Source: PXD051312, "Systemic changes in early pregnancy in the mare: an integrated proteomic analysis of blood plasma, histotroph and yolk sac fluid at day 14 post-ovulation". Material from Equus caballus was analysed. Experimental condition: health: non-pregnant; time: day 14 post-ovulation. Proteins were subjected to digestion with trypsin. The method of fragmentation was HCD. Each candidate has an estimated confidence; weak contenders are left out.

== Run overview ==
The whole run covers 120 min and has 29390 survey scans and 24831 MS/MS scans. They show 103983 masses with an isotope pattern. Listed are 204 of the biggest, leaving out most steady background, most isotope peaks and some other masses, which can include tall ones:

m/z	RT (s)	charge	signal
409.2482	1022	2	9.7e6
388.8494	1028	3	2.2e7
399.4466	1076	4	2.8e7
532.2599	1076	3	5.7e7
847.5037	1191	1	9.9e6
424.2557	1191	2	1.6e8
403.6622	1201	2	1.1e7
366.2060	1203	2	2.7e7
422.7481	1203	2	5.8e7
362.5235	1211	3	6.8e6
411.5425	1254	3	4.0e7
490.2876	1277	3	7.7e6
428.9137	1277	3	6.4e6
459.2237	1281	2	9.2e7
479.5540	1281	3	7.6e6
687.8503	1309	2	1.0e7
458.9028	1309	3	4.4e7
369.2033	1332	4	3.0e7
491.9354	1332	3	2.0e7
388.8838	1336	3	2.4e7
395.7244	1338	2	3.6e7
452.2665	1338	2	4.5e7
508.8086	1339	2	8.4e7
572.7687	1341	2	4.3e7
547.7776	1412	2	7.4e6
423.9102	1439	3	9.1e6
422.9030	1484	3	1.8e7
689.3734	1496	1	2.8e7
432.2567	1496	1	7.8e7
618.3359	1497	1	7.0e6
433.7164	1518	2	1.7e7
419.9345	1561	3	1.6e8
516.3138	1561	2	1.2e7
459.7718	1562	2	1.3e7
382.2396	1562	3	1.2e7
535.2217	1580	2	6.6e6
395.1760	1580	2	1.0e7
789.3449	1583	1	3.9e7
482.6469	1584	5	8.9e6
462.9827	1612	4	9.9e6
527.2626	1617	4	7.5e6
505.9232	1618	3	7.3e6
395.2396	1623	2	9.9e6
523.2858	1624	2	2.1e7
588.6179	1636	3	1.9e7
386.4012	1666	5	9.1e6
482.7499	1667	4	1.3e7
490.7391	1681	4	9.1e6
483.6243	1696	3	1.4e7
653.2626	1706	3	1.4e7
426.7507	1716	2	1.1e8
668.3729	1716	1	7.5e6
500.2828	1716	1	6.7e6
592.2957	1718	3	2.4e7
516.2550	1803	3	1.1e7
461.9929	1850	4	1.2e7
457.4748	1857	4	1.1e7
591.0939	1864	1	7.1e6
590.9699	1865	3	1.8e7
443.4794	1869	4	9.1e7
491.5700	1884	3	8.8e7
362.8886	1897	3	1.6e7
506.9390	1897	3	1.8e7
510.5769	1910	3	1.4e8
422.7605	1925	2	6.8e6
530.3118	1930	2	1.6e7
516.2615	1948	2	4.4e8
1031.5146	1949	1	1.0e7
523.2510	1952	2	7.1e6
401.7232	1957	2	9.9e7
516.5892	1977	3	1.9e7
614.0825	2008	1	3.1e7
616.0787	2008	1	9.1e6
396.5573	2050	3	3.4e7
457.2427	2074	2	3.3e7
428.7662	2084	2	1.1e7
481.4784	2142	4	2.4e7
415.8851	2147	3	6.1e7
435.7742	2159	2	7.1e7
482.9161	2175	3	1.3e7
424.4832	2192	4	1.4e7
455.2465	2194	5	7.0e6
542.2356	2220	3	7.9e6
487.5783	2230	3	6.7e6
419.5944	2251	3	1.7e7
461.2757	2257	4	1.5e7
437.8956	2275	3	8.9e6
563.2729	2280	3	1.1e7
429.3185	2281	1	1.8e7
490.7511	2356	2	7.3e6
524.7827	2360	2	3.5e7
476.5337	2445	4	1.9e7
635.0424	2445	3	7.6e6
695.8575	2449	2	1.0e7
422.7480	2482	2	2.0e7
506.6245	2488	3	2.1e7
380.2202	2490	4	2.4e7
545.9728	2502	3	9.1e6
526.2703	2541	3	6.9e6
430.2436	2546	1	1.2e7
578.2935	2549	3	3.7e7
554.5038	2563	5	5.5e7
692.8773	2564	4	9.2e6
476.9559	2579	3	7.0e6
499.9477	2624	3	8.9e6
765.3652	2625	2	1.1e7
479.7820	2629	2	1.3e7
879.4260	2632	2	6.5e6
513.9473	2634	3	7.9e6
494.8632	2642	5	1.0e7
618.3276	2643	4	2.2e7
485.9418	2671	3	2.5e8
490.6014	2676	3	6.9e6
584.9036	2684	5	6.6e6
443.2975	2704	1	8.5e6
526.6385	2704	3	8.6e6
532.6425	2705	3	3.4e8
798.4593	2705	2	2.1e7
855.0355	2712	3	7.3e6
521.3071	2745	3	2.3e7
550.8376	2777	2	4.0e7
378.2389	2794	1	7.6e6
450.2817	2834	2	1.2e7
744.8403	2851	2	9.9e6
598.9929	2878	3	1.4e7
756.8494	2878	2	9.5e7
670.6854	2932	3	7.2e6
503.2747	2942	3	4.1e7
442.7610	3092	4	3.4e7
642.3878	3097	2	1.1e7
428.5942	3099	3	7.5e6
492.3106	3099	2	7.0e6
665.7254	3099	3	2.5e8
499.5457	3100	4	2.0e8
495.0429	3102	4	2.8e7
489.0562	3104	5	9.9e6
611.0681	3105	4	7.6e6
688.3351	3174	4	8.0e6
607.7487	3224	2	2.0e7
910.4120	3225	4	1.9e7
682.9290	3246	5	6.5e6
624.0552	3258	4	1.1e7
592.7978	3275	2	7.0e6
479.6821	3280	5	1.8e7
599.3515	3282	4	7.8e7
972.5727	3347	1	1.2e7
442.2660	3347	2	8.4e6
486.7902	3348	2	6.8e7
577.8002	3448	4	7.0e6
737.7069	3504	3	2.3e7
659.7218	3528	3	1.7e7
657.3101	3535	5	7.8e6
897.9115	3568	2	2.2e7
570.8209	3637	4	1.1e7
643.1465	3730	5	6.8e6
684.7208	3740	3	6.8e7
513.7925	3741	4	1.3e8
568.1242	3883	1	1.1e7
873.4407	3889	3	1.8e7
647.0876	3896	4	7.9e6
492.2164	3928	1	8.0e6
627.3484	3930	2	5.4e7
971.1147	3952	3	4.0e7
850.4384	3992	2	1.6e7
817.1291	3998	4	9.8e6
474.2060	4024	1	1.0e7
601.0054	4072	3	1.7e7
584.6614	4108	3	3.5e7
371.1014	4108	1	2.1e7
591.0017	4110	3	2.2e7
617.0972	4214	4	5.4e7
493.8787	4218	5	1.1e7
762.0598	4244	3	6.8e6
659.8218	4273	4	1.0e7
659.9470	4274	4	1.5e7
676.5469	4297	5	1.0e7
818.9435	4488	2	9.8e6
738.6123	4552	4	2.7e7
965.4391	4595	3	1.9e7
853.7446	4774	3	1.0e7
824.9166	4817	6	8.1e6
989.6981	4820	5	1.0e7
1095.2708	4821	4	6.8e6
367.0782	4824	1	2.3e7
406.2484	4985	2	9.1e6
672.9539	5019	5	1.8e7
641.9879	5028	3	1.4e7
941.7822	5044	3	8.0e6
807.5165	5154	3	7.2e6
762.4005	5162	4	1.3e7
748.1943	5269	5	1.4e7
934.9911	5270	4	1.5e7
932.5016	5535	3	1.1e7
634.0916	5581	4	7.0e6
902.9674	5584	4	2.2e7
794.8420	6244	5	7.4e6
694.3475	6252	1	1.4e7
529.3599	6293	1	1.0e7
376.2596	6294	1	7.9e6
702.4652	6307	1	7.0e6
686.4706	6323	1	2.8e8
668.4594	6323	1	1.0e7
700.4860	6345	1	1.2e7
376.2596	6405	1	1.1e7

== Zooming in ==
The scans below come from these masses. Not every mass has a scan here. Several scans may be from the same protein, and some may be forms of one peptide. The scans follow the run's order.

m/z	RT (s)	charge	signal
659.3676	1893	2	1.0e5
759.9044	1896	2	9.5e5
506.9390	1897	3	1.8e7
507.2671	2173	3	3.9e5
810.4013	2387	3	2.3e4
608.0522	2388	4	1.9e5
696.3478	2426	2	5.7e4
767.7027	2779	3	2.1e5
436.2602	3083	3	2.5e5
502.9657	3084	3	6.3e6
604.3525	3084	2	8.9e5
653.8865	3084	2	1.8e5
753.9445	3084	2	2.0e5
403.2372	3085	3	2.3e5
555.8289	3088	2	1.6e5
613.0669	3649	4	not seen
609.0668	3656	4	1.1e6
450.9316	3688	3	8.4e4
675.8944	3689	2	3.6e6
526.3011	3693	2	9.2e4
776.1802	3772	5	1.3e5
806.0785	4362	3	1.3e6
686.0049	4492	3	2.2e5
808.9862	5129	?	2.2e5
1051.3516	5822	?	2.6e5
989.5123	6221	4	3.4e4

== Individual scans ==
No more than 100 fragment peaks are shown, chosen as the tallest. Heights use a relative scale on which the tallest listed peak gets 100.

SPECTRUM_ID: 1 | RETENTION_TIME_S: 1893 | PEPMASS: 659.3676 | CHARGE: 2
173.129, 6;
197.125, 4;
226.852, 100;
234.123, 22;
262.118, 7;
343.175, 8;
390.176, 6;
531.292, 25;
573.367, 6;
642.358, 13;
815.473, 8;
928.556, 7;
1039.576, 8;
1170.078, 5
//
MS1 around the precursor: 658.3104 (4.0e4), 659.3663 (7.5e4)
Ions assigned: [(573.367, "y5"), (815.473, "y7"), (928.556, "y8"), (262.118, "b2"), (390.176, "b3"), (234.123, "a2")]
Putative peptide: NFQLNQLQGKK
Confidence: very likely, 90%
From: Serotransferrin (TF, P27425)

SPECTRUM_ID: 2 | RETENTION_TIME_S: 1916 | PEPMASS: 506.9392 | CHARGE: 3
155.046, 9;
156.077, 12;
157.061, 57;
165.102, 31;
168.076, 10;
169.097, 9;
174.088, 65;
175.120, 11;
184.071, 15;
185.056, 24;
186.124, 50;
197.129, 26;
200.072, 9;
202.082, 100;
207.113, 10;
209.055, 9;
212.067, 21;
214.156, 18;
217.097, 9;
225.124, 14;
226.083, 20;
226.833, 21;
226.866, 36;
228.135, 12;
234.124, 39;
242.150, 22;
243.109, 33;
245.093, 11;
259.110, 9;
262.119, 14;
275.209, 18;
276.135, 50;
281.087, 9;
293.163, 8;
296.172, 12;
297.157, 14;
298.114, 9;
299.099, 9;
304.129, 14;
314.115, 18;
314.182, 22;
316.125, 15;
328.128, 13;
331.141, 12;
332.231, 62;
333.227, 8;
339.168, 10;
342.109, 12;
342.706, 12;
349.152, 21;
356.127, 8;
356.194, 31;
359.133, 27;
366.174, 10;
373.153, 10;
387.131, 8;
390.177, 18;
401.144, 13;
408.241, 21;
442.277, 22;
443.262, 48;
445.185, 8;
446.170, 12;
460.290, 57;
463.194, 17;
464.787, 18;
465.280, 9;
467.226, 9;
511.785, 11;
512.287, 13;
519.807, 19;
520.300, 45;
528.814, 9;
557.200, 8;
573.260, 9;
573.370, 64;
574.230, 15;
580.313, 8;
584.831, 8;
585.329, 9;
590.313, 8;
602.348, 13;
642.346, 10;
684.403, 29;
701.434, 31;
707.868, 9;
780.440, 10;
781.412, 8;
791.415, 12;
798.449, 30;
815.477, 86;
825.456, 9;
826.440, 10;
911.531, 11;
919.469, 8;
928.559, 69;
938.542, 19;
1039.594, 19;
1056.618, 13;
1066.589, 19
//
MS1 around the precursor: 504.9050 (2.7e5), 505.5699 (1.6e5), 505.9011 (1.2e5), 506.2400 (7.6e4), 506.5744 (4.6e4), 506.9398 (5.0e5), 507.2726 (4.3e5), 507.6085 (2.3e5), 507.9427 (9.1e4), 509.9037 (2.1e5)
Relative to scan 1, this peptide measures about 201.08 Da heavier. Shared peaks include that scan's y5, y7 and y8. Shifted by that mass: scan 1's b2 to 463.194 (b4 here).
Ions assigned: [(275.209, "y2"), (332.231, "y3"), (460.290, "y4"), (573.370, "y5"), (701.434, "y6"), (815.477, "y7"), (408.241, "y7++"), (928.559, "y8"), (464.787, "y8++"), (1056.618, "y9"), (528.814, "y9++"), (602.348, "y10++"), (202.082, "b2"), (316.125, "b3"), (463.194, "b4"), (442.277, "y4-H2O"), (443.262, "y4-NH3"), (684.403, "y6-NH3"), (342.706, "y6-NH3++"), (798.449, "y7-NH3"), (911.531, "y8-NH3"), (1039.594, "y9-NH3"), (520.300, "y9-NH3++"), (184.071, "b2-H2O"), (185.056, "b2-NH3"), (298.114, "b3-H2O"), (299.099, "b3-NH3"), (445.185, "b4-H2O"), (446.170, "b4-NH3"), (574.230, "b5-NH3"), (174.088, "a2"), (186.124, "internal GK"), (214.156, "internal QL-CO"), (228.135, "internal LN"), (234.124, "internal NF-CO"), (242.150, "internal QL"), (243.109, "internal NQ"), (262.119, "internal NF"), (276.135, "internal FQ"), (314.182, "internal QGK"), (331.141, "internal SNF-H2O"), (349.152, "internal SNF"), (356.194, "internal QLN"), (390.177, "internal NFQ")]
Putative peptide: NSNFQLNQLQGKK
Confidence: near certain, 99%
From: Serotransferrin (TF, P27425)

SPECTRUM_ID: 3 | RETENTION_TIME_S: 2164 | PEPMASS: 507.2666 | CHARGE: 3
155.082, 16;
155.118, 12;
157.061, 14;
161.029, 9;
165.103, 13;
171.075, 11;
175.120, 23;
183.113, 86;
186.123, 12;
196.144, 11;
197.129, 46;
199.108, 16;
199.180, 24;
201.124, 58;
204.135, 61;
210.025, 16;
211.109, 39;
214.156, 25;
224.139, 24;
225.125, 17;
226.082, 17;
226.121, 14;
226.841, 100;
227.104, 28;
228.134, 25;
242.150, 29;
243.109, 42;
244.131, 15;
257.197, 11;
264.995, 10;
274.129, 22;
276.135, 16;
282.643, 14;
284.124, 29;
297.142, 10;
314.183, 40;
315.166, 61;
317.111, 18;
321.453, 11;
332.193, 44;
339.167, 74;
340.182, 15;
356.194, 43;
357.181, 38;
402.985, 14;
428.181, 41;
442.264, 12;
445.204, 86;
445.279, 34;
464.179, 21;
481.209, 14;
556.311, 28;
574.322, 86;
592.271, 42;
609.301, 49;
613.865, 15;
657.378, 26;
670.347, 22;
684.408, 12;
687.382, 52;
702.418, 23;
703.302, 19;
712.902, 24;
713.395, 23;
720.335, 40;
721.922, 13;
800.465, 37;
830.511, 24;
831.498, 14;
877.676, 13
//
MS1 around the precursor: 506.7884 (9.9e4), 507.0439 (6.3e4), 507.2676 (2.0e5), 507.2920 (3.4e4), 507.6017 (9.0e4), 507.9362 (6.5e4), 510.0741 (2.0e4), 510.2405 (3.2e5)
Ions assigned: [(204.135, "y2"), (332.193, "y3"), (445.279, "y4"), (687.382, "y6"), (800.465, "y7"), (244.131, "b2"), (445.204, "b4"), (592.271, "b5"), (720.335, "b6"), (186.123, "y2-H2O"), (314.183, "y3-H2O"), (315.166, "y3-NH3"), (556.311, "y5-NH3"), (670.347, "y6-NH3"), (226.121, "b2-H2O"), (227.104, "b2-NH3"), (428.181, "b4-NH3"), (703.302, "b6-NH3"), (317.111, "internal N[Deamidated]SN"), (356.194, "internal QLN"), (464.179, "internal N[Deamidated]SNF")]
Putative peptide: KN[Deamidated]SNFQLNQLQGK
Confidence: likely, 80%
Other contenders: KNSN[Deamidated]FQLNQLQGK - long shot, 10%
The doubt is over which residue is modified.
From: Serotransferrin (TF, P27425)

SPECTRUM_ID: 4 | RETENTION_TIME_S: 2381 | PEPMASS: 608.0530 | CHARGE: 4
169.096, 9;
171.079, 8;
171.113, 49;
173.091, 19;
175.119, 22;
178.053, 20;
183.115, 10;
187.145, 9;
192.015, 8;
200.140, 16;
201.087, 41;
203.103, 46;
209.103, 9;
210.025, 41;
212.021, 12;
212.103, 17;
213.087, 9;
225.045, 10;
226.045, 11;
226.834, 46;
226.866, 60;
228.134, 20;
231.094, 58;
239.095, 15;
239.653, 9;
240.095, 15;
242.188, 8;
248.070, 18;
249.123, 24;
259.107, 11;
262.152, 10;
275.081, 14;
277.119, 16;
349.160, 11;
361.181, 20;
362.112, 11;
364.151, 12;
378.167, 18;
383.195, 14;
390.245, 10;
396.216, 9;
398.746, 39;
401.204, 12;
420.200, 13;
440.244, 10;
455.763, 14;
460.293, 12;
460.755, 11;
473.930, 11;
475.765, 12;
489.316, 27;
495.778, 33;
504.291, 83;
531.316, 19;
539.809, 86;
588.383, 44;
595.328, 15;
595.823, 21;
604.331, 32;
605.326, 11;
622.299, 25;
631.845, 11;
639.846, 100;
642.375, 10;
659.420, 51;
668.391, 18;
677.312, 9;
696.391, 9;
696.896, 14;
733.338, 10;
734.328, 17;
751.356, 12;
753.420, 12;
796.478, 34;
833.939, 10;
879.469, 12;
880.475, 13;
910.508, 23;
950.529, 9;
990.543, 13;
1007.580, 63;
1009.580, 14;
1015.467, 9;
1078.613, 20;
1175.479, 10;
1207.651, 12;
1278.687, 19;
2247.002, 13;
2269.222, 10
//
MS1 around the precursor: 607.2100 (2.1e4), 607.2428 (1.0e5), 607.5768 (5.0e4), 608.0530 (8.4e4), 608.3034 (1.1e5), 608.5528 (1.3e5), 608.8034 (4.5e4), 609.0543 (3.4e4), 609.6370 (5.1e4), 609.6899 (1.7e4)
Ions assigned: [(390.245, "y3"), (489.316, "y4"), (588.383, "y5"), (659.420, "y6"), (796.478, "y7"), (398.746, "y7++"), (910.508, "y8"), (455.763, "y8++"), (1007.580, "y9"), (504.291, "y9++"), (1078.613, "y10"), (539.809, "y10++"), (1207.651, "y11"), (604.331, "y11++"), (1278.687, "y12"), (639.846, "y12++"), (696.391, "y13++"), (753.420, "y14++"), (171.113, "b2"), (401.204, "b4"), (677.312, "b6"), (990.543, "y9-NH3"), (495.778, "y9-NH3++"), (595.328, "y11-H2O++"), (595.823, "y11-NH3++"), (383.195, "b4-H2O"), (169.096, "internal AP"), (173.091, "internal AE-CO"), (200.140, "internal NL-CO"), (201.087, "internal AE"), (209.103, "internal HA"), (212.103, "internal PN"), (228.134, "internal NL"), (248.070, "internal SC[Carbamidomethyl]"), (249.123, "internal EF-CO"), (259.107, "internal EF-H2O"), (275.081, "internal C[Carbamidomethyl]N"), (277.119, "internal EF"), (349.160, "internal PNH"), (362.112, "internal SC[Carbamidomethyl]N"), (364.151, "internal FES"), (378.167, "internal TEF"), (420.200, "internal APNH"), (696.896, "y13++ isotope")]
Putative peptide: AVTEFESC[Carbamidomethyl]NLAEAPNHAVVSRK
Confidence: near certain, 99%
From: a variant or close relative of Serotransferrin (TF, P27425)

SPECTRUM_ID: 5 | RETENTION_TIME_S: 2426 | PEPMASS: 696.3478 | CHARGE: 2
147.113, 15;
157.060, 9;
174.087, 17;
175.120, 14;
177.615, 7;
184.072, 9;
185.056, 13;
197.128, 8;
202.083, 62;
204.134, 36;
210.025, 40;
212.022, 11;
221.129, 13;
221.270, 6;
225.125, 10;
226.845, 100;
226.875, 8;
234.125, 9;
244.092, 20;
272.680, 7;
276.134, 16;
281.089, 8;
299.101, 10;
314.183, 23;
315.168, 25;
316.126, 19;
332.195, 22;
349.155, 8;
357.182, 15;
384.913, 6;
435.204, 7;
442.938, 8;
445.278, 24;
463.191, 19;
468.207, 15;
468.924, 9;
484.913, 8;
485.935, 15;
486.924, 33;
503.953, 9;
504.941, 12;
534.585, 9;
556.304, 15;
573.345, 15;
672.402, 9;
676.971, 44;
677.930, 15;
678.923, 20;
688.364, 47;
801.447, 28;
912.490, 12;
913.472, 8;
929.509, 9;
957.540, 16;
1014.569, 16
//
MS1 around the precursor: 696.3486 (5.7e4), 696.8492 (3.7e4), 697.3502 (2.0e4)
Against scan 2, this peptide measures about 127.11 Da lighter. The peaks in common include that scan's b2, b3 and b4. Shifted by that mass: scan 2's y7 to 688.364 (y6 here), y8 to 801.447 (y7 here), y9 to 929.509 (y8 here).
Ions assigned: [(147.113, "y1"), (204.134, "y2"), (332.195, "y3"), (445.278, "y4"), (688.364, "y6"), (801.447, "y7"), (929.509, "y8"), (202.083, "b2"), (316.126, "b3"), (463.191, "b4"), (314.183, "y3-H2O"), (315.168, "y3-NH3"), (184.072, "b2-H2O"), (185.056, "b2-NH3"), (299.101, "b3-NH3"), (174.087, "a2"), (244.092, "internal N[Deamidated]Q"), (276.134, "internal FQ")]
Putative peptide: NSNFQLN[Deamidated]QLQGK
Confidence: very likely, 95%
From: Serotransferrin (TF, P27425)

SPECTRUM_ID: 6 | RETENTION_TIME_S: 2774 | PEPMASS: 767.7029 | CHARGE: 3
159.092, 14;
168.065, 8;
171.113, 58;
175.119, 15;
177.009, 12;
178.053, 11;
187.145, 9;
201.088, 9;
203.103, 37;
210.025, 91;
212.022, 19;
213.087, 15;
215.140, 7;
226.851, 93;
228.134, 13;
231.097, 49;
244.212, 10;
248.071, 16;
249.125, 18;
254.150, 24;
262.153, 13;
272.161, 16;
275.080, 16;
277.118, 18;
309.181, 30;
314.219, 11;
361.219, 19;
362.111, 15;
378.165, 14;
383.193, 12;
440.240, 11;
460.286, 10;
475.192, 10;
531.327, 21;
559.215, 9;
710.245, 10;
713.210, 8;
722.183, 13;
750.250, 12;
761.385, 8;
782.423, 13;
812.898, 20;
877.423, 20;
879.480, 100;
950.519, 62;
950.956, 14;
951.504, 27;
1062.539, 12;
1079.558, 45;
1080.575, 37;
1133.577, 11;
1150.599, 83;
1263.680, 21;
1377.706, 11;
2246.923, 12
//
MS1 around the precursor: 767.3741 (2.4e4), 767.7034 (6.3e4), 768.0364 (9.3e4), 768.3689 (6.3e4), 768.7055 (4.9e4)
Relative to scan 4, the neutral mass is about 128.10 Da lighter. The peaks in common include that scan's b2. Shifted by that mass: that scan's y3 to 262.153 (y2 here), y4 to 361.219 (y3 here), y5 to 460.286 (y4 here), y6 to 531.327 (y5 here), y8 to 782.423 (y7 here).
Ions assigned: [(175.119, "y1"), (262.153, "y2"), (361.219, "y3"), (460.286, "y4"), (531.327, "y5"), (782.423, "y7"), (879.480, "y8"), (440.240, "y8++"), (950.519, "y9"), (1079.558, "y10"), (1150.599, "y11"), (1263.680, "y12"), (812.898, "y15++"), (877.423, "y16++"), (950.956, "y17++"), (171.113, "b2"), (272.161, "b3"), (1062.539, "y10-NH3"), (1133.577, "y11-NH3"), (254.150, "b3-H2O"), (383.193, "b4-H2O"), (201.088, "internal AE"), (203.103, "internal TE-CO"), (213.087, "internal TE-H2O"), (228.134, "internal NL"), (231.097, "internal TE"), (248.071, "internal SC[Carbamidomethyl]"), (249.125, "internal EF-CO"), (275.080, "internal C[Carbamidomethyl]N"), (277.118, "internal EF"), (362.111, "internal SC[Carbamidomethyl]N"), (378.165, "internal TEF")]
Putative peptide: AVTEFESC[Carbamidomethyl]NLAEAPNHAVVSR
Confidence: near certain, 99%
From: a variant or close relative of Serotransferrin (TF, P27425)

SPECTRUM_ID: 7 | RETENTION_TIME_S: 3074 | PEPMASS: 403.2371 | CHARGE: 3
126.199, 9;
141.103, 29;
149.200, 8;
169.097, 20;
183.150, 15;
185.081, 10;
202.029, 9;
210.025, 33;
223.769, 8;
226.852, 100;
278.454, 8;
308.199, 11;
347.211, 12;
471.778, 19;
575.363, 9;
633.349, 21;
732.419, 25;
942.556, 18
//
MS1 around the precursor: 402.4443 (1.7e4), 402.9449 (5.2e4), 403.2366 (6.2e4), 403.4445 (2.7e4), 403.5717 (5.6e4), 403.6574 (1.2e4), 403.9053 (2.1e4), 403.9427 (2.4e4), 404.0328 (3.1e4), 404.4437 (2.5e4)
Ions assigned: [(633.349, "y5"), (732.419, "y6"), (942.556, "y8"), (471.778, "y8++"), (169.097, "b2"), (141.103, "a2"), (308.199, "internal PPL")]
Putative peptide: PAPPLVAC[Carbamidomethyl]VKR
Confidence: very likely, 90%
From: Serotransferrin (TF, P27425)

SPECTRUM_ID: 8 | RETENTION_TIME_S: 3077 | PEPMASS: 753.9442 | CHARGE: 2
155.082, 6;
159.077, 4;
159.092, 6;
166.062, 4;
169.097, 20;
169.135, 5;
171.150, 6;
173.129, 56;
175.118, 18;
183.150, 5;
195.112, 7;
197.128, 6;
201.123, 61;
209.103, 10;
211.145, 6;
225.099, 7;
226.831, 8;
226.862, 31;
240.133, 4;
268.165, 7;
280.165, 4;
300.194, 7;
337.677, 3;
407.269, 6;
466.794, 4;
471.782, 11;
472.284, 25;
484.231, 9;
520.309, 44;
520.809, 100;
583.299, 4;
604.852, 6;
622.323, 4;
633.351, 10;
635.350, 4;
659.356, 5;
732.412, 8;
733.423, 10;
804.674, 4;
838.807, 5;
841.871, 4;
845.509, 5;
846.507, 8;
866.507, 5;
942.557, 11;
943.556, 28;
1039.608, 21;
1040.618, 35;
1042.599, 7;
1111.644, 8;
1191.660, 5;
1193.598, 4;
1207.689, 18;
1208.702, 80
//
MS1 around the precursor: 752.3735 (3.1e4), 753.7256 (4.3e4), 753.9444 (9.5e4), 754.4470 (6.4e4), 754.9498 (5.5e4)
Compared with scan 7, the neutral mass is about 299.18 Da heavier. The two peak together, so the shorter may have broken off the longer in the ion source. Recurring here: that scan's y5, y6, y8 and y8++.
Ions assigned: [(175.118, "y1"), (633.351, "y5"), (732.412, "y6"), (845.509, "y7"), (942.557, "y8"), (471.782, "y8++"), (1039.608, "y9"), (520.309, "y9++"), (1207.689, "y11"), (201.123, "b2"), (300.194, "b3"), (173.129, "a2"), (268.165, "internal VPA"), (407.269, "internal PPLV")]
Putative peptide: SIVPAPPLVAC[Carbamidomethyl]VKR
Confidence: near certain, 99%
From: Serotransferrin (TF, P27425)

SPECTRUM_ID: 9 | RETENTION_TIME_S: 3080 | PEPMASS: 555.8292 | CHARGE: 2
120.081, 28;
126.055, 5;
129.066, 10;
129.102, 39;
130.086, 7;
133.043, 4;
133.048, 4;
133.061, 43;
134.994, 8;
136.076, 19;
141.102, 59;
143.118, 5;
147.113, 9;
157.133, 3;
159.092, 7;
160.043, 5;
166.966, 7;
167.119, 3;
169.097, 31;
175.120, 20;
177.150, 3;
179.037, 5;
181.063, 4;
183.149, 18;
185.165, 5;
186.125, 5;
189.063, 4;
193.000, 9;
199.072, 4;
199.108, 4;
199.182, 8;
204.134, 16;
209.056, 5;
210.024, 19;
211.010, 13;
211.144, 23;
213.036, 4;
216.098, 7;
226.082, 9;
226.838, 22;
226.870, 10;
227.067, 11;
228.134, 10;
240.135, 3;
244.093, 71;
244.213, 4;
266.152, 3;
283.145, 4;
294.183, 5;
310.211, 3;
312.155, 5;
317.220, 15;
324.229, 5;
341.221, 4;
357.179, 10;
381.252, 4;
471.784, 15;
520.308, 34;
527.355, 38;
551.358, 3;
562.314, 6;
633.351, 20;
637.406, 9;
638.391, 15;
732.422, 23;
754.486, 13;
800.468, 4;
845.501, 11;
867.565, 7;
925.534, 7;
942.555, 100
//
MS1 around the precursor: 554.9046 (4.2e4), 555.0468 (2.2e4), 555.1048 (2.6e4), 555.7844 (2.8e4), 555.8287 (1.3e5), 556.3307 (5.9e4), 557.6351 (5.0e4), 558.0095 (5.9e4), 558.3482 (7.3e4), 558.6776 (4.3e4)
Against scan 7, the neutral mass is about 97.05 Da lighter. The peaks in common include that scan's y5, y6, y8 and y8++.
Ions assigned: [(175.120, "y1"), (562.314, "y4"), (633.351, "y5"), (732.422, "y6"), (845.501, "y7"), (942.555, "y8"), (471.784, "y8++"), (520.308, "y9++"), (169.097, "b2"), (266.152, "b3"), (925.534, "y8-NH3"), (141.102, "a2"), (310.211, "internal PLV"), (381.252, "internal PLVA"), (133.043, "immonium C(cam)")]
Putative peptide: APPLVAC[Carbamidomethyl]VKR
Confidence: near certain, 99%
From: Serotransferrin (TF, P27425)

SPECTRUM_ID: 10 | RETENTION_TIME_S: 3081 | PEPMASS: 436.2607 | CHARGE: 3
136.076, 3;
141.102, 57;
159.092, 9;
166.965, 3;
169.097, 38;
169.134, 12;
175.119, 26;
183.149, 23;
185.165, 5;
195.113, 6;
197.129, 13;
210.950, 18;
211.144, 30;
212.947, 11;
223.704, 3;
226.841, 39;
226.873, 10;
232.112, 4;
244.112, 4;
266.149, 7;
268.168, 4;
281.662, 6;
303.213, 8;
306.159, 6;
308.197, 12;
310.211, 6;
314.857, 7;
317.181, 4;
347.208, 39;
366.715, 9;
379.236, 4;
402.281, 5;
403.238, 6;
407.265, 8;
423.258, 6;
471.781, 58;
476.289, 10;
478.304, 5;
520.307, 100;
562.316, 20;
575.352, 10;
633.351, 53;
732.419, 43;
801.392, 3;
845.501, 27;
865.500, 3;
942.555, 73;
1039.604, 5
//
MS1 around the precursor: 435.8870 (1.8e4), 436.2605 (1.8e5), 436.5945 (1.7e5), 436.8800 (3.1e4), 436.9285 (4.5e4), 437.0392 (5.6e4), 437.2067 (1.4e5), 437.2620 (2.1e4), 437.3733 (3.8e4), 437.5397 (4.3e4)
Relative to scan 7, this peptide measures about 99.07 Da heavier. The two peak together, so the shorter may have broken off the longer in the ion source. Shared peaks include that scan's y5, y6, y8 and y8++. Shifted by that mass: scan 7's b2 to 268.168 (b3 here).
Ions assigned: [(175.119, "y1"), (303.213, "y2"), (402.281, "y3"), (562.316, "y4"), (281.662, "y4++"), (633.351, "y5"), (317.181, "y5++"), (732.419, "y6"), (366.715, "y6++"), (845.501, "y7"), (423.258, "y7++"), (942.555, "y8"), (471.781, "y8++"), (1039.604, "y9"), (520.307, "y9++"), (403.238, "y11+++"), (197.129, "b2"), (268.168, "b3"), (575.352, "b6"), (347.208, "b4-H2O"), (169.134, "a2"), (141.102, "internal PA-CO"), (169.097, "internal PA"), (183.149, "internal PL-CO"), (195.113, "internal PP"), (211.144, "internal PL"), (266.149, "internal PAP"), (308.197, "internal PPL"), (310.211, "internal PLV"), (379.236, "internal APPL"), (407.265, "internal PPLV"), (476.289, "internal PAPPL"), (478.304, "internal PPLVA")]
Putative peptide: VPAPPLVAC[Carbamidomethyl]VKR
Confidence: near certain, 99%
From: Serotransferrin (TF, P27425)

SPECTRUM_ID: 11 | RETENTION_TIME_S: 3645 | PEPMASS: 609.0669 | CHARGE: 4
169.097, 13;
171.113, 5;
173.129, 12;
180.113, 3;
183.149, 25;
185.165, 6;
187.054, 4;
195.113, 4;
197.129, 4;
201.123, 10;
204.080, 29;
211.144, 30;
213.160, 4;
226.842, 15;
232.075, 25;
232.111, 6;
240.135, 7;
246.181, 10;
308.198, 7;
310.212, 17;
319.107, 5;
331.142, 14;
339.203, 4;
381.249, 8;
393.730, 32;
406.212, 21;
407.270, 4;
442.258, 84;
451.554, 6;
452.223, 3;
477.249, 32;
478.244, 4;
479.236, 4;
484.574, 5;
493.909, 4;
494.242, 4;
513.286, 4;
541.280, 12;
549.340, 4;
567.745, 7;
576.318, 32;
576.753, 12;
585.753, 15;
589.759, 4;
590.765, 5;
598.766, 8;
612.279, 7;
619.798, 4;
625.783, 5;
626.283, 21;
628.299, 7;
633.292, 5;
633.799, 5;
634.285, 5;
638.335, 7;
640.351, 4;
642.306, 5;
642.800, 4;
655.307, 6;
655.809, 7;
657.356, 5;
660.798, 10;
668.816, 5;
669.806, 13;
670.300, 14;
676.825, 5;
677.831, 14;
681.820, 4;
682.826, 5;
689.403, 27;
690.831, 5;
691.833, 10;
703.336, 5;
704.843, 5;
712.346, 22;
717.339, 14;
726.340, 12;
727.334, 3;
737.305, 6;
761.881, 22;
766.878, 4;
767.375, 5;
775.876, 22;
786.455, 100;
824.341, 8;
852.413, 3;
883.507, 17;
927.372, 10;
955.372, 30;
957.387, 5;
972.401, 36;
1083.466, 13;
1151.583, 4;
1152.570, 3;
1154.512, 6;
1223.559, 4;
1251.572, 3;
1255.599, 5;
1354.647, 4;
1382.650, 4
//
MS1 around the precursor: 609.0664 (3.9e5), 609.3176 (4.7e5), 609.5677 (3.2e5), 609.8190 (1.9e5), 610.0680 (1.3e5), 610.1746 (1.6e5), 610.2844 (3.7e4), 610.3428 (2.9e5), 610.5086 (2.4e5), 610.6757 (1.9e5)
Ions assigned: [(246.181, "y2"), (406.212, "y3"), (477.249, "y4"), (576.318, "y5"), (689.403, "y6"), (786.455, "y7"), (393.730, "y7++"), (883.507, "y8"), (442.258, "y8++"), (232.075, "b2"), (319.107, "b3"), (737.305, "b6"), (824.341, "b7"), (955.372, "b8"), (1083.466, "b9"), (585.753, "b10++"), (642.306, "b11++"), (1382.650, "b12"), (691.833, "b12++"), (493.909, "b13+++"), (775.876, "b14++"), (576.753, "b10-H2O++"), (633.292, "b11-H2O++"), (682.826, "b12-H2O++"), (766.878, "b14-H2O++"), (204.080, "a2"), (169.097, "internal PA"), (171.113, "internal VA"), (173.129, "internal SI-CO"), (183.149, "internal PL-CO"), (185.165, "internal IV-CO"), (195.113, "internal PP"), (197.129, "internal VP"), (201.123, "internal SI"), (211.144, "internal PL"), (213.160, "internal IV"), (308.198, "internal PPL"), (310.212, "internal IVP"), (331.142, "internal VAC[Carbamidomethyl]"), (381.249, "internal IVPA"), (541.280, "internal PLVAC[Carbamidomethyl]"), (638.335, "internal PPLVAC[Carbamidomethyl]"), (640.351, "internal PLVAC[Carbamidomethyl]V"), (494.242, "b13+++ isotope"), (633.799, "b11-H2O++ isotope"), (767.375, "b14-H2O++ isotope")]
Putative peptide: C[Carbamidomethyl]ASFRDSMKSIVPAPPLVAC[Carbamidomethyl]VK
Confidence: near certain, 99%
From: Serotransferrin (TF, P27425)

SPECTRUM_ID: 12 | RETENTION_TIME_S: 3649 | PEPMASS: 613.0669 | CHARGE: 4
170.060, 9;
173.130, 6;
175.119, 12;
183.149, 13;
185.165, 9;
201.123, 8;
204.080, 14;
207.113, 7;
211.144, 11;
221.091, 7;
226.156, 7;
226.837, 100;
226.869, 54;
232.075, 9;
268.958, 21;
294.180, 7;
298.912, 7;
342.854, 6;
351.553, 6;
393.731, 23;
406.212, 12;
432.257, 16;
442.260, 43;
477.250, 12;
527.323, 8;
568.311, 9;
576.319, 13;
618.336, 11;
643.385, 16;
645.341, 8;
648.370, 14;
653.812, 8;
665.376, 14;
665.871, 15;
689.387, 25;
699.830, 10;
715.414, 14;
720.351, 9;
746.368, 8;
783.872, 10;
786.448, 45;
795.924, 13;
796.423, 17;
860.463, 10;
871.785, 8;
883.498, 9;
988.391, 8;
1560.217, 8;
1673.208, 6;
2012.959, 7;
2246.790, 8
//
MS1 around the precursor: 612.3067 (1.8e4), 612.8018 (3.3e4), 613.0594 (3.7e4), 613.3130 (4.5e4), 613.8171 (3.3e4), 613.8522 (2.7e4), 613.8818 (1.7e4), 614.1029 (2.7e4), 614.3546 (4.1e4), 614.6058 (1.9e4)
Compared with scan 11, the neutral mass is about 16.00 Da heavier. The peaks in common include scan 11's b2, y3, y4, y5, y7, y7++ and y8++. Shifted by that mass, divided by the ion's charge: scan 11's b12++ to 699.830, b14++ to 783.872.
Ions assigned: [(406.212, "y3"), (477.250, "y4"), (576.319, "y5"), (786.448, "y7"), (393.731, "y7++"), (442.260, "y8++"), (232.075, "b2"), (699.830, "b12++"), (783.872, "b14++"), (204.080, "a2")]
Putative peptide: C[Carbamidomethyl]ASFRDSM[Oxidation]KSIVPAPPLVAC[Carbamidomethyl]VK
Confidence: very likely, 90%
From: Serotransferrin (TF, P27425)

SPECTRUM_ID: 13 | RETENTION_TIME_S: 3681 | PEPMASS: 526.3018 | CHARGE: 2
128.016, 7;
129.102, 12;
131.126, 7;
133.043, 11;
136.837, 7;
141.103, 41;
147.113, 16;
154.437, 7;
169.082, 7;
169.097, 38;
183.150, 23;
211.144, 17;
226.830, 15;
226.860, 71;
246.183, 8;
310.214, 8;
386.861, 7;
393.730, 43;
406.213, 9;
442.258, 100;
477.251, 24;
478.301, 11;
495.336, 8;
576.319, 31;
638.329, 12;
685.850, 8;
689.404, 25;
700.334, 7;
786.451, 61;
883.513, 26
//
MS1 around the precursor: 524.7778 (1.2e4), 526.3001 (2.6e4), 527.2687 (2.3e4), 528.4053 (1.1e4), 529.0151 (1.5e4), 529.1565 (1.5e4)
Against scan 7, this peptide measures about 156.10 Da lighter. Recurring here: that scan's b2. Moved by the same mass, divided by the ion's charge: that scan's y5 to 477.251 (y4 here), y6 to 576.319 (y5 here), y8 to 786.451 (y7 here), y8++ to 393.730 (y7++ here).
Ions assigned: [(147.113, "y1"), (246.183, "y2"), (406.213, "y3"), (477.251, "y4"), (576.319, "y5"), (689.404, "y6"), (786.451, "y7"), (393.730, "y7++"), (883.513, "y8"), (442.258, "y8++"), (169.097, "b2"), (129.102, "y1-H2O"), (141.103, "a2"), (183.150, "internal PL-CO"), (211.144, "internal PL"), (310.214, "internal PLV"), (478.301, "internal PPLVA"), (133.043, "immonium C(cam)")]
Putative peptide: PAPPLVAC[Carbamidomethyl]VK
Confidence: near certain, 99%
From: Serotransferrin (TF, P27425)

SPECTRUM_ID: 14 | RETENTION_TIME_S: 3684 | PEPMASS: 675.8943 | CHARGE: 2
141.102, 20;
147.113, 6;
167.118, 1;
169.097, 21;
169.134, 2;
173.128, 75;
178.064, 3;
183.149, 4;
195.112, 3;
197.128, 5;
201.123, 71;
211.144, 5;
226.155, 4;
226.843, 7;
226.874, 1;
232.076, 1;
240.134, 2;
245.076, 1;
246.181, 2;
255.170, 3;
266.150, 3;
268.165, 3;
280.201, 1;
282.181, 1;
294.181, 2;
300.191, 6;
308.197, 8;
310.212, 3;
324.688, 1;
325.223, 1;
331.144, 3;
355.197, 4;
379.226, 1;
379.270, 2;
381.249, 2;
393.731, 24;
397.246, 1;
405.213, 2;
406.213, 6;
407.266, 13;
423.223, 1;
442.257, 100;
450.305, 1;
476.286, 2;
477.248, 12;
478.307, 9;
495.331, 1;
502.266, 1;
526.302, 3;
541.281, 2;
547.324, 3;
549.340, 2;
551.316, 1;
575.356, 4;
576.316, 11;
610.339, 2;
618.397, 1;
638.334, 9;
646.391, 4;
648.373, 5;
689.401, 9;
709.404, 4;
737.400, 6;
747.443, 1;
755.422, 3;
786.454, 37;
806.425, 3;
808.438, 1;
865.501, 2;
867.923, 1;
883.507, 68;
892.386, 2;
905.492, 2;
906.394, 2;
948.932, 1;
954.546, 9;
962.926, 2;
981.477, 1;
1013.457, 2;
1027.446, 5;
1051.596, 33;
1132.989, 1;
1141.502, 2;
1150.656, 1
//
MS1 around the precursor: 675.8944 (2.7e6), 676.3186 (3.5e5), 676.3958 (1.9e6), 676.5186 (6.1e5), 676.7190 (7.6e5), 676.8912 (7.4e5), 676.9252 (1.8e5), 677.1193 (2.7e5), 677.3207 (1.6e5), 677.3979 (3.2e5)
Compared with scan 8, the neutral mass is about 156.10 Da lighter. Recurring here: that scan's b2 and b3. Moved by the same mass, divided by the ion's charge: scan 8's y5 to 477.248 (y4 here), y6 to 576.316 (y5 here), y7 to 689.401 (y6 here), y8 to 786.454 (y7 here), y8++ to 393.731 (y7++ here).
Ions assigned: [(147.113, "y1"), (246.181, "y2"), (406.213, "y3"), (477.248, "y4"), (576.316, "y5"), (689.401, "y6"), (786.454, "y7"), (393.731, "y7++"), (883.507, "y8"), (442.257, "y8++"), (954.546, "y9"), (1051.596, "y10"), (526.302, "y10++"), (1150.656, "y11"), (201.123, "b2"), (300.191, "b3"), (397.246, "b4"), (282.181, "b3-H2O"), (547.324, "b6-H2O"), (173.128, "a2"), (141.102, "internal PA-CO"), (167.118, "internal PP-CO"), (169.097, "internal PA"), (169.134, "internal VP-CO"), (183.149, "internal PL-CO"), (195.112, "internal PP"), (197.128, "internal VP"), (211.144, "internal PL"), (232.076, "internal AC[Carbamidomethyl]"), (266.150, "internal PAP"), (268.165, "internal VPA"), (308.197, "internal PPL"), (310.212, "internal IVP"), (331.144, "internal VAC[Carbamidomethyl]"), (381.249, "internal IVPA"), (407.266, "internal PPLV"), (476.286, "internal PAPPL"), (541.281, "internal PLVAC[Carbamidomethyl]"), (575.356, "internal PAPPLV"), (638.334, "internal PPLVAC[Carbamidomethyl]")]
Putative peptide: SIVPAPPLVAC[Carbamidomethyl]VK
Confidence: near certain, 99%
From: Serotransferrin (TF, P27425)

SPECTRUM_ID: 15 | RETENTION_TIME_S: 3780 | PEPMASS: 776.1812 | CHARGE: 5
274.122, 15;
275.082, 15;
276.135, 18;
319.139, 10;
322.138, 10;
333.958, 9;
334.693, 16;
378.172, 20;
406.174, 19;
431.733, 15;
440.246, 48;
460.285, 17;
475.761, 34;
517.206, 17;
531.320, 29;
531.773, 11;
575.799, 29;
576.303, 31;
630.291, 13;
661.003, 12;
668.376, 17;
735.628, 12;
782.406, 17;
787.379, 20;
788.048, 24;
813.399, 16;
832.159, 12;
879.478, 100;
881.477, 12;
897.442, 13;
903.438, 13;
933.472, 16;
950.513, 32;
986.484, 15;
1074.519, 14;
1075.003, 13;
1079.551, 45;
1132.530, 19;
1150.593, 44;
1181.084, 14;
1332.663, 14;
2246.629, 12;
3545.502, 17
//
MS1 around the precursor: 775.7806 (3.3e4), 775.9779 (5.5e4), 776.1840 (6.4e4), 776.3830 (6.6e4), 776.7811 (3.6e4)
Ions assigned: [(460.285, "y4"), (531.320, "y5"), (668.376, "y6"), (334.693, "y6++"), (879.478, "y8"), (440.246, "y8++"), (950.513, "y9"), (475.761, "y9++"), (1079.551, "y10"), (1150.593, "y11"), (575.799, "y11++"), (406.174, "b4"), (431.733, "y8-NH3++"), (933.472, "y9-NH3"), (531.773, "y10-NH3++"), (517.206, "b5-NH3"), (630.291, "b6-NH3"), (274.122, "internal LC[Carbamidomethyl]"), (275.082, "internal C[Carbamidomethyl]N"), (276.135, "internal FQ"), (319.139, "internal GNF"), (576.303, "y11++ isotope")]
Putative peptide: SGNFQLLC[Carbamidomethyl]PDGTRKAVTEFESC[Carbamidomethyl]NLAEAPNHAVVSR via the M+2 peak
Confidence: likely, 80%
Other contenders: SGNFQLLC[Carbamidomethyl]PDGTRKAVTEFESC[Carbamidomethyl]N[Deamidated]LAEAPNHAVVSR via the M+1 peak - long shot, 5%
Either deamidation, or the instrument picked a heavier isotope.
From: a variant or close relative of Serotransferrin (TF, P27425)

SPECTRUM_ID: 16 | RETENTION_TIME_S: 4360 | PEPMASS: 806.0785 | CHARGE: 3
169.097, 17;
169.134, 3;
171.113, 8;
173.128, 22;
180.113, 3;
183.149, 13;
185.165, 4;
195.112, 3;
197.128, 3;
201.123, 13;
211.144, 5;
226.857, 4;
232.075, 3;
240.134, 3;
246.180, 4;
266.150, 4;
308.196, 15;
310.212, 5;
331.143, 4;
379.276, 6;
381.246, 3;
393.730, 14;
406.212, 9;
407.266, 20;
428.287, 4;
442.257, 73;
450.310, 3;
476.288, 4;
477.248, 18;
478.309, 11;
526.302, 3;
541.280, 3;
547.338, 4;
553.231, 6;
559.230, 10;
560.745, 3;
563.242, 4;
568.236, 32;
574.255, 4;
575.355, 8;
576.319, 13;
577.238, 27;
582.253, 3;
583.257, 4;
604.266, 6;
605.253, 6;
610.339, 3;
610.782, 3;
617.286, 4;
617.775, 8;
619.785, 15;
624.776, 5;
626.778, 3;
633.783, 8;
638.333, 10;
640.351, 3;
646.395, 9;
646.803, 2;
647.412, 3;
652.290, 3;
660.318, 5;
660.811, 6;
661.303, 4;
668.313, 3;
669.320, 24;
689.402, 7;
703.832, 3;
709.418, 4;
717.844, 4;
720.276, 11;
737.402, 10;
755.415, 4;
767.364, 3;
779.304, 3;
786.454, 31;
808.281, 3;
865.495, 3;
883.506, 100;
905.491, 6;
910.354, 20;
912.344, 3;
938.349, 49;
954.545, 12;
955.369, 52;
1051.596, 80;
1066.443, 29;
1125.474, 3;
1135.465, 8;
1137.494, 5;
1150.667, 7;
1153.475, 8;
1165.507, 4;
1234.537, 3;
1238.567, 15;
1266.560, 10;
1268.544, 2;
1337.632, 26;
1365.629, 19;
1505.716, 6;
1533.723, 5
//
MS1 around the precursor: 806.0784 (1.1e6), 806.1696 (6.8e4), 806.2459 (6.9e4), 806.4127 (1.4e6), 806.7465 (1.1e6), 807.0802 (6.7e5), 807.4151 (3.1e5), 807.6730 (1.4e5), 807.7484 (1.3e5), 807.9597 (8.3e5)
Compared with scan 11, this peptide measures about 17.02 Da lighter. Recurring here: that scan's y3, y4, y5, y6, y7, y7++, y8 and y8++. Shifted by that mass, divided by the ion's charge: that scan's b6 to 720.276, b8 to 938.349, b9 to 1066.443, b10++ to 577.238, b11++ to 633.783.
Ions assigned: [(246.180, "y2"), (406.212, "y3"), (477.248, "y4"), (576.319, "y5"), (689.402, "y6"), (786.454, "y7"), (393.730, "y7++"), (883.506, "y8"), (442.257, "y8++"), (954.545, "y9"), (1051.596, "y10"), (526.302, "y10++"), (1150.667, "y11"), (605.253, "b5"), (720.276, "b6"), (938.349, "b8"), (1066.443, "b9"), (1153.475, "b10"), (577.238, "b10++"), (1266.560, "b11"), (633.783, "b11++"), (1365.629, "b12"), (1533.723, "b14"), (767.364, "b14++"), (1135.465, "b10-H2O"), (568.236, "b10-H2O++"), (624.776, "b11-H2O++"), (910.354, "a8"), (1125.474, "a10"), (1238.567, "a11"), (1337.632, "a12"), (1505.716, "a14"), (169.097, "internal PA"), (169.134, "internal VP-CO"), (171.113, "internal VA"), (173.128, "internal SI-CO"), (183.149, "internal PL-CO"), (195.112, "internal PP"), (197.128, "internal VP"), (201.123, "internal SI"), (211.144, "internal PL"), (232.075, "internal AC[Carbamidomethyl]"), (266.150, "internal PAP"), (308.196, "internal PPL"), (310.212, "internal IVP"), (331.143, "internal VAC[Carbamidomethyl]"), (381.246, "internal IVPA"), (407.266, "internal PPLV"), (428.287, "internal KSIV"), (476.288, "internal PAPPL"), (541.280, "internal PLVAC[Carbamidomethyl]"), (575.355, "internal PAPPLV"), (638.333, "internal PPLVAC[Carbamidomethyl]"), (640.351, "internal PLVAC[Carbamidomethyl]V")]
Putative peptide: C[Pyro-carbamidomethyl]ASFRDSMKSIVPAPPLVAC[Carbamidomethyl]VK
Confidence: likely, 70%
Other contenders: anything else - long shot, 30%
From: Serotransferrin (TF, P27425), if the peptide is right

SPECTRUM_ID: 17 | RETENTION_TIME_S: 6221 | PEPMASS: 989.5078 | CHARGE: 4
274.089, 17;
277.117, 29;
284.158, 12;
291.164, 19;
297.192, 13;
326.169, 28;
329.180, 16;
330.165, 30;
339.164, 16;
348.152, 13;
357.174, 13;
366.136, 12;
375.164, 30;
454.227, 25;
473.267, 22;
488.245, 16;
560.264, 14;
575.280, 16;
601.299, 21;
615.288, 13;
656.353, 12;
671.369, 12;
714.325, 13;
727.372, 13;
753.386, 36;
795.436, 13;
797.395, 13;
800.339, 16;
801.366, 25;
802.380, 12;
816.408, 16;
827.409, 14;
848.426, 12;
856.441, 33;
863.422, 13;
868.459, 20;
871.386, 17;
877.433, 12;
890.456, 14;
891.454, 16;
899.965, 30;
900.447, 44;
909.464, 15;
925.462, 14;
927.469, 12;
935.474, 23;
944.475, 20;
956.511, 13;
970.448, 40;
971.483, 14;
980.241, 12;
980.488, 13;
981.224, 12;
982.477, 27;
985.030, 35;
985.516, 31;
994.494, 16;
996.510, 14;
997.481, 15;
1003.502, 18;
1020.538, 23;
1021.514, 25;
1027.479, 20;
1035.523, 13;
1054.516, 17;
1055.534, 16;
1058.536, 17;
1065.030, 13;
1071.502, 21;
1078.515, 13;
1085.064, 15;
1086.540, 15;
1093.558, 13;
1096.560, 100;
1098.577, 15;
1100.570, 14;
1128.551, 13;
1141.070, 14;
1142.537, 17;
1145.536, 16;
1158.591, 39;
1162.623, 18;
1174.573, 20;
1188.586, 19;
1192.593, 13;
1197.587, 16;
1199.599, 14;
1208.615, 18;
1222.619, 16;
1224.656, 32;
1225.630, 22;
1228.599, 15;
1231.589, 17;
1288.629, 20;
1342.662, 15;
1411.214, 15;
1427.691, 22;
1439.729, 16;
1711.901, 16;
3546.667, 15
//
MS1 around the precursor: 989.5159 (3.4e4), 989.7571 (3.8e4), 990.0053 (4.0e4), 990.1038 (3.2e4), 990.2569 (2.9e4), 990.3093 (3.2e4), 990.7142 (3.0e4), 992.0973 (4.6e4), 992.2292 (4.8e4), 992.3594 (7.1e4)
Ions assigned: [(291.164, "y3"), (454.227, "y4"), (601.299, "y5"), (801.366, "y7"), (900.447, "y8"), (1096.560, "y10"), (1224.656, "y11"), (1711.901, "y15"), (856.441, "y15++"), (899.965, "y16++"), (956.511, "y17++"), (985.030, "y18++"), (1020.538, "y19++"), (1085.064, "y20++"), (1158.591, "y21++"), (800.339, "b8"), (871.386, "b9"), (970.448, "b10"), (1071.502, "b11"), (1427.691, "b15"), (982.477, "y9-NH3"), (891.454, "y16-NH3++"), (1199.599, "y22-NH3++"), (329.180, "internal AGLS"), (330.165, "internal TLD"), (348.152, "internal FEA"), (357.174, "internal ADAV"), (375.164, "internal PYN"), (488.245, "internal PYNL")]
Putative peptide: AIADNEADAVTLDAGLVFEAGLSPYNLKPVVAEFYGSK
Confidence: near certain, 99%
From: Serotransferrin (TF, P27425)

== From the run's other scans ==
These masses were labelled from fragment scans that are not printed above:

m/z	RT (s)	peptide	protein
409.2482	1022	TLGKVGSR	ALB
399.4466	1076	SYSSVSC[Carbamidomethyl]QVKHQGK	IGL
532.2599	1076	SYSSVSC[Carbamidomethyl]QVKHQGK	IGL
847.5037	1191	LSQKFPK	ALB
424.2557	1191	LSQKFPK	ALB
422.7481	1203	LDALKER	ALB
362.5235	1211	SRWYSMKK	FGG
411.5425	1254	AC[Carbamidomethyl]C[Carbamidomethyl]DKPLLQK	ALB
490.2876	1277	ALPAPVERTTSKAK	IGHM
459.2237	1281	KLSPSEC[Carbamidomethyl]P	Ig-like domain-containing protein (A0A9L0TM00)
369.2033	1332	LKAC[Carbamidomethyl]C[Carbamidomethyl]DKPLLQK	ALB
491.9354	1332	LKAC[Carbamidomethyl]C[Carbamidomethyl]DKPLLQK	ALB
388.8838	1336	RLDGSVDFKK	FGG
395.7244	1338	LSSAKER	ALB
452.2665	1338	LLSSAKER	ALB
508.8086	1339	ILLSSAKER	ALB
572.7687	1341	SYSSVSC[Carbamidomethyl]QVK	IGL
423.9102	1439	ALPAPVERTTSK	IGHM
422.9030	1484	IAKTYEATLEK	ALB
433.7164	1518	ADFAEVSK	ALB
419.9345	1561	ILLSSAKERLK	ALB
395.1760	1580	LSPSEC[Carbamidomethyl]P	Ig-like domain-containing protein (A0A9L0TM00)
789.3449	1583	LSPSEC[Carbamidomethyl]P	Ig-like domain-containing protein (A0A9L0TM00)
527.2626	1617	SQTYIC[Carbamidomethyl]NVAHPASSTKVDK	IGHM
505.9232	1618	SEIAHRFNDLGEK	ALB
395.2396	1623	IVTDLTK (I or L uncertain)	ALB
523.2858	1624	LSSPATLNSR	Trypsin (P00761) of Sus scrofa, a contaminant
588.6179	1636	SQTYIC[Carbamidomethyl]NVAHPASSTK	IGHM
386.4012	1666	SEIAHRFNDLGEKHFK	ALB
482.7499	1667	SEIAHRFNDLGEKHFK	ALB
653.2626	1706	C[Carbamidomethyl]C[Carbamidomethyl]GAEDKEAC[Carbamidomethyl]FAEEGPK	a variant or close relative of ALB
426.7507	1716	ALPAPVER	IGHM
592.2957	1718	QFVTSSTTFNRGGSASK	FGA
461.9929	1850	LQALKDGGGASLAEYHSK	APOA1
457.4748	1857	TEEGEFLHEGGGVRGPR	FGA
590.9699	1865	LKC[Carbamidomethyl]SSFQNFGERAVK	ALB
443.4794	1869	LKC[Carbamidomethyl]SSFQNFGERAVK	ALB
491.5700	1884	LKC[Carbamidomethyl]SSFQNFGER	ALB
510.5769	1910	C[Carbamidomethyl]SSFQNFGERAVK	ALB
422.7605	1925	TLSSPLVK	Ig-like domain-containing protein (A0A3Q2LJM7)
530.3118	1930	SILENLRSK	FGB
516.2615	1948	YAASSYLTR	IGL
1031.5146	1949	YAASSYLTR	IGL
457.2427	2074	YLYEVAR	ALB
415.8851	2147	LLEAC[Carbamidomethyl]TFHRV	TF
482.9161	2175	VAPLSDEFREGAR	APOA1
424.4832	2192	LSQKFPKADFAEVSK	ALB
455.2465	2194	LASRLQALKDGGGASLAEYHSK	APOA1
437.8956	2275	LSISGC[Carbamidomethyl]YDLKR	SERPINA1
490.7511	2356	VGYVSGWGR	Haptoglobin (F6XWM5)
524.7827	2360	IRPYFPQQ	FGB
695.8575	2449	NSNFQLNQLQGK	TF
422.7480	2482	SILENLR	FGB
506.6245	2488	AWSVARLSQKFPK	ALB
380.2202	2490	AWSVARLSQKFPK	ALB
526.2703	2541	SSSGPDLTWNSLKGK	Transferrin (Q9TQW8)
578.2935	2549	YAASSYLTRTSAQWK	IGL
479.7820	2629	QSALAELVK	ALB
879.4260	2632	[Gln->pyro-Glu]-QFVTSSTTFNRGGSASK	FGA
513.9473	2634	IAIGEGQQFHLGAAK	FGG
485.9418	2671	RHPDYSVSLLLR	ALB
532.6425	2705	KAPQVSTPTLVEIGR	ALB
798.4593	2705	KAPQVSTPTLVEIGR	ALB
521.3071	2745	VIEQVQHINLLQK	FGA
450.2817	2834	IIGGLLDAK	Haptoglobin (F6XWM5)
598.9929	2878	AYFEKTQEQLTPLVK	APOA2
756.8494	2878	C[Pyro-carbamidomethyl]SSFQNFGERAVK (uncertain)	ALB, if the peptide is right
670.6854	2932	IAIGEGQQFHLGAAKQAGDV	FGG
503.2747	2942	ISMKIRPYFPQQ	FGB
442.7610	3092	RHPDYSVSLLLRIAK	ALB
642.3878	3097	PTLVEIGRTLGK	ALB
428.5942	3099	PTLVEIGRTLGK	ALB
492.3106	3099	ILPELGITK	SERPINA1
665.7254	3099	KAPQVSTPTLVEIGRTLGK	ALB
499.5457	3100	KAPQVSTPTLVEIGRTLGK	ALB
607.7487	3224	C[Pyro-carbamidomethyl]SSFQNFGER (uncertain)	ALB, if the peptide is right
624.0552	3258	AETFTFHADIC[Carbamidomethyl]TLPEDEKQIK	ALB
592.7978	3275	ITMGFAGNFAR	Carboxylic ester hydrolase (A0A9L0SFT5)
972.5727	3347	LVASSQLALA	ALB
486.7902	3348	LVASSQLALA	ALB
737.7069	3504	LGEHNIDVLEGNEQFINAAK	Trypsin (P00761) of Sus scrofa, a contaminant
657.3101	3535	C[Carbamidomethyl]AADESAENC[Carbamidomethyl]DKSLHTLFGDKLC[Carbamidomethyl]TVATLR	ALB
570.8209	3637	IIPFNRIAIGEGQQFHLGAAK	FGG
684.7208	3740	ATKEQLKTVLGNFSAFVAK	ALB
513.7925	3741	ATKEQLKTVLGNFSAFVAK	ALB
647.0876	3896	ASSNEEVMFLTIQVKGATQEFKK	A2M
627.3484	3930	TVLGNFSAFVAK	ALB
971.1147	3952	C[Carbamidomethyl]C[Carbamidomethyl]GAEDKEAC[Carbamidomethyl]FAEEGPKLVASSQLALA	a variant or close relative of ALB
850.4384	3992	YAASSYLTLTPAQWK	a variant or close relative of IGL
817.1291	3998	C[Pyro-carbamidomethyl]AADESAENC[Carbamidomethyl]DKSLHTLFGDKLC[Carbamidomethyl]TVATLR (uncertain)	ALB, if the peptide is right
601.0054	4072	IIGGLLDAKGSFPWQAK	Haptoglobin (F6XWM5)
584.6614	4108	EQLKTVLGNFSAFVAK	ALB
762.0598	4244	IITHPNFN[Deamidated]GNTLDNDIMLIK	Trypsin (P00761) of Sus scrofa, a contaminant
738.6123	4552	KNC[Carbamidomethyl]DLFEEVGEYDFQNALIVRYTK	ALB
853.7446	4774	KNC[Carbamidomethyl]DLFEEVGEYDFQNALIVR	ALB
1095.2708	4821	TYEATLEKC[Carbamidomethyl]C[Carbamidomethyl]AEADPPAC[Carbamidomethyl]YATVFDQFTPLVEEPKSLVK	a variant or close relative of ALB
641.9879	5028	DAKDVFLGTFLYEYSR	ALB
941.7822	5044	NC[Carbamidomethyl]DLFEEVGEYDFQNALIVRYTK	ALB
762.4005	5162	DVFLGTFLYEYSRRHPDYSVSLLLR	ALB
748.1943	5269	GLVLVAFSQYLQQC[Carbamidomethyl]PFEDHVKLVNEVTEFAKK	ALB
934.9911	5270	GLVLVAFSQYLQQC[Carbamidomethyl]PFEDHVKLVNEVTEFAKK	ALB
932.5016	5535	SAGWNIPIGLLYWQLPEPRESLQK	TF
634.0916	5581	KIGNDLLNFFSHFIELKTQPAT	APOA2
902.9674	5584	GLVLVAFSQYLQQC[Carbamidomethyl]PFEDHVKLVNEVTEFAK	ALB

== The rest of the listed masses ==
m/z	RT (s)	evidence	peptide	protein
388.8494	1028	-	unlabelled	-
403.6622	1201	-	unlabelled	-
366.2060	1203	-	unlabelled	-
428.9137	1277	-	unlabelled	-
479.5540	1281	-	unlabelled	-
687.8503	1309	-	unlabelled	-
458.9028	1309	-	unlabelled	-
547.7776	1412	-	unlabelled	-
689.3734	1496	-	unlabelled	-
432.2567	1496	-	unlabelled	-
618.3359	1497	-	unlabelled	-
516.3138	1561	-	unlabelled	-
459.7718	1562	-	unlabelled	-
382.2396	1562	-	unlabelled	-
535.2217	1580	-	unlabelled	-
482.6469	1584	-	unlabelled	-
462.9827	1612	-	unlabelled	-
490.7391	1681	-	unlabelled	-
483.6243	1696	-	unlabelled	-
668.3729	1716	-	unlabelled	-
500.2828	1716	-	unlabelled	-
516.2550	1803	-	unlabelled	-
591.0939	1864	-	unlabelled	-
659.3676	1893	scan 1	NFQLNQLQGKK	TF
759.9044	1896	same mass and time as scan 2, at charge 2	NSNFQLNQLQGKK	TF
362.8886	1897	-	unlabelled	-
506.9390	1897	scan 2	NSNFQLNQLQGKK	TF
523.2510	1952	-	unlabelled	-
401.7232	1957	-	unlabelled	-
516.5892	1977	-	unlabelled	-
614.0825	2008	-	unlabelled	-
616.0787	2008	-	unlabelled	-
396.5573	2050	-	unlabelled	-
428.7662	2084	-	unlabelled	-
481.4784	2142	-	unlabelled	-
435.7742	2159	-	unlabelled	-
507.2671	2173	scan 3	KN[Deamidated]SNFQLNQLQGK (site uncertain)	TF
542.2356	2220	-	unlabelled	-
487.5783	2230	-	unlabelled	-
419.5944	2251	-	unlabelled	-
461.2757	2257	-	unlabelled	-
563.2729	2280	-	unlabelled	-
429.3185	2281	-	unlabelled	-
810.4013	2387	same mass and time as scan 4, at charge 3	AVTEFESC[Carbamidomethyl]NLAEAPNHAVVSRK	a variant or close relative of TF
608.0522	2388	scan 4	AVTEFESC[Carbamidomethyl]NLAEAPNHAVVSRK	a variant or close relative of TF
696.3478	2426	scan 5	NSNFQLN[Deamidated]QLQGK	TF
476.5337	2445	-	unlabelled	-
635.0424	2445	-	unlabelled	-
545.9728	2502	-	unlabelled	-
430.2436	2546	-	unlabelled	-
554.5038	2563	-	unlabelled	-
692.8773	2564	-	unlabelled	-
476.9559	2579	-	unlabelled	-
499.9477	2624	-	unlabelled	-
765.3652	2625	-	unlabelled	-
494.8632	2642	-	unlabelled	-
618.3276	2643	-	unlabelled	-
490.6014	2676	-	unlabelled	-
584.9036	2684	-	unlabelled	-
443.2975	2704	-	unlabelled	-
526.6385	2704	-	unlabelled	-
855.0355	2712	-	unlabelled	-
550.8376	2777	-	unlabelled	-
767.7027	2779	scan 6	AVTEFESC[Carbamidomethyl]NLAEAPNHAVVSR	a variant or close relative of TF
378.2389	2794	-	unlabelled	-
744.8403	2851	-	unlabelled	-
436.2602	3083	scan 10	VPAPPLVAC[Carbamidomethyl]VKR	TF
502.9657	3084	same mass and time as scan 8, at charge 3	SIVPAPPLVAC[Carbamidomethyl]VKR	TF
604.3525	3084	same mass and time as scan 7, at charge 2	PAPPLVAC[Carbamidomethyl]VKR	TF
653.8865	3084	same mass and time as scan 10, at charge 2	VPAPPLVAC[Carbamidomethyl]VKR	TF
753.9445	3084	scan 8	SIVPAPPLVAC[Carbamidomethyl]VKR	TF
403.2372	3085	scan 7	PAPPLVAC[Carbamidomethyl]VKR	TF
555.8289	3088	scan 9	APPLVAC[Carbamidomethyl]VKR	TF
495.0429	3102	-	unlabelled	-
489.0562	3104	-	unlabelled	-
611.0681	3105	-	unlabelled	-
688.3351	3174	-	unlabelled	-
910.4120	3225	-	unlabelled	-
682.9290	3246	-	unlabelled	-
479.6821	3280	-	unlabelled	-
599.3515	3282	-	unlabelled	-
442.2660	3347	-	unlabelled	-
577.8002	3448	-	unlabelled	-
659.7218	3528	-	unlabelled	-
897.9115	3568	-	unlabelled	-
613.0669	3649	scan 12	C[Carbamidomethyl]ASFRDSM[Oxidation]KSIVPAPPLVAC[Carbamidomethyl]VK	TF
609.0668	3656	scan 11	C[Carbamidomethyl]ASFRDSMKSIVPAPPLVAC[Carbamidomethyl]VK	TF
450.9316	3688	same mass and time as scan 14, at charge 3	SIVPAPPLVAC[Carbamidomethyl]VK	TF
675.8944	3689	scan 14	SIVPAPPLVAC[Carbamidomethyl]VK	TF
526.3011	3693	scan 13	PAPPLVAC[Carbamidomethyl]VK	TF
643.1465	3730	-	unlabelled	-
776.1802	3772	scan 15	SGNFQLLC[Carbamidomethyl]PDGTRKAVTEFESC[Carbamidomethyl]NLAEAPNHAVVSR via the M+2 peak (uncertain)	a variant or close relative of TF
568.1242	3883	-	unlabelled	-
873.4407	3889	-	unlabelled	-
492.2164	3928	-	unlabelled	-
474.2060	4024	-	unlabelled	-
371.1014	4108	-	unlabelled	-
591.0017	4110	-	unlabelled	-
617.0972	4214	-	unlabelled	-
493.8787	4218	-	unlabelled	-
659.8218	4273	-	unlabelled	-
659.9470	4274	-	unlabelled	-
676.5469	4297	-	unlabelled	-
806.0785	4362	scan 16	C[Pyro-carbamidomethyl]ASFRDSMKSIVPAPPLVAC[Carbamidomethyl]VK (uncertain)	TF, if the peptide is right
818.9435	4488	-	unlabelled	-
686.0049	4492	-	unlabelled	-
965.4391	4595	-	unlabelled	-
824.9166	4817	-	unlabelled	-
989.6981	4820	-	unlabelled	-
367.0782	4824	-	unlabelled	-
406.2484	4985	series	probably an ethoxylated polymer, one of a series 44.026 Da apart in neutral mass	-
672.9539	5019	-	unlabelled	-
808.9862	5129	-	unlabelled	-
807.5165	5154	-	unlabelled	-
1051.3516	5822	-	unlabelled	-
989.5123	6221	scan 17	AIADNEADAVTLDAGLVFEAGLSPYNLKPVVAEFYGSK	TF
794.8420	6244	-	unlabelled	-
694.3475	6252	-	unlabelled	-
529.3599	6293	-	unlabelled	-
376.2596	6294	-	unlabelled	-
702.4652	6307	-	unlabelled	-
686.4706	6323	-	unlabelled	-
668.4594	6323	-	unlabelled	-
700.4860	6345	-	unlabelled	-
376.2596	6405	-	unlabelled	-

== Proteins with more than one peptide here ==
- Scans 1, 2, 3, 4, 5, 6, 7, 8, 9, 10, 11, 12, 13, 14, 15 and 17: 15 peptides of Serotransferrin (TF, P27425) or of its close relatives. Scan 16 may belong here too.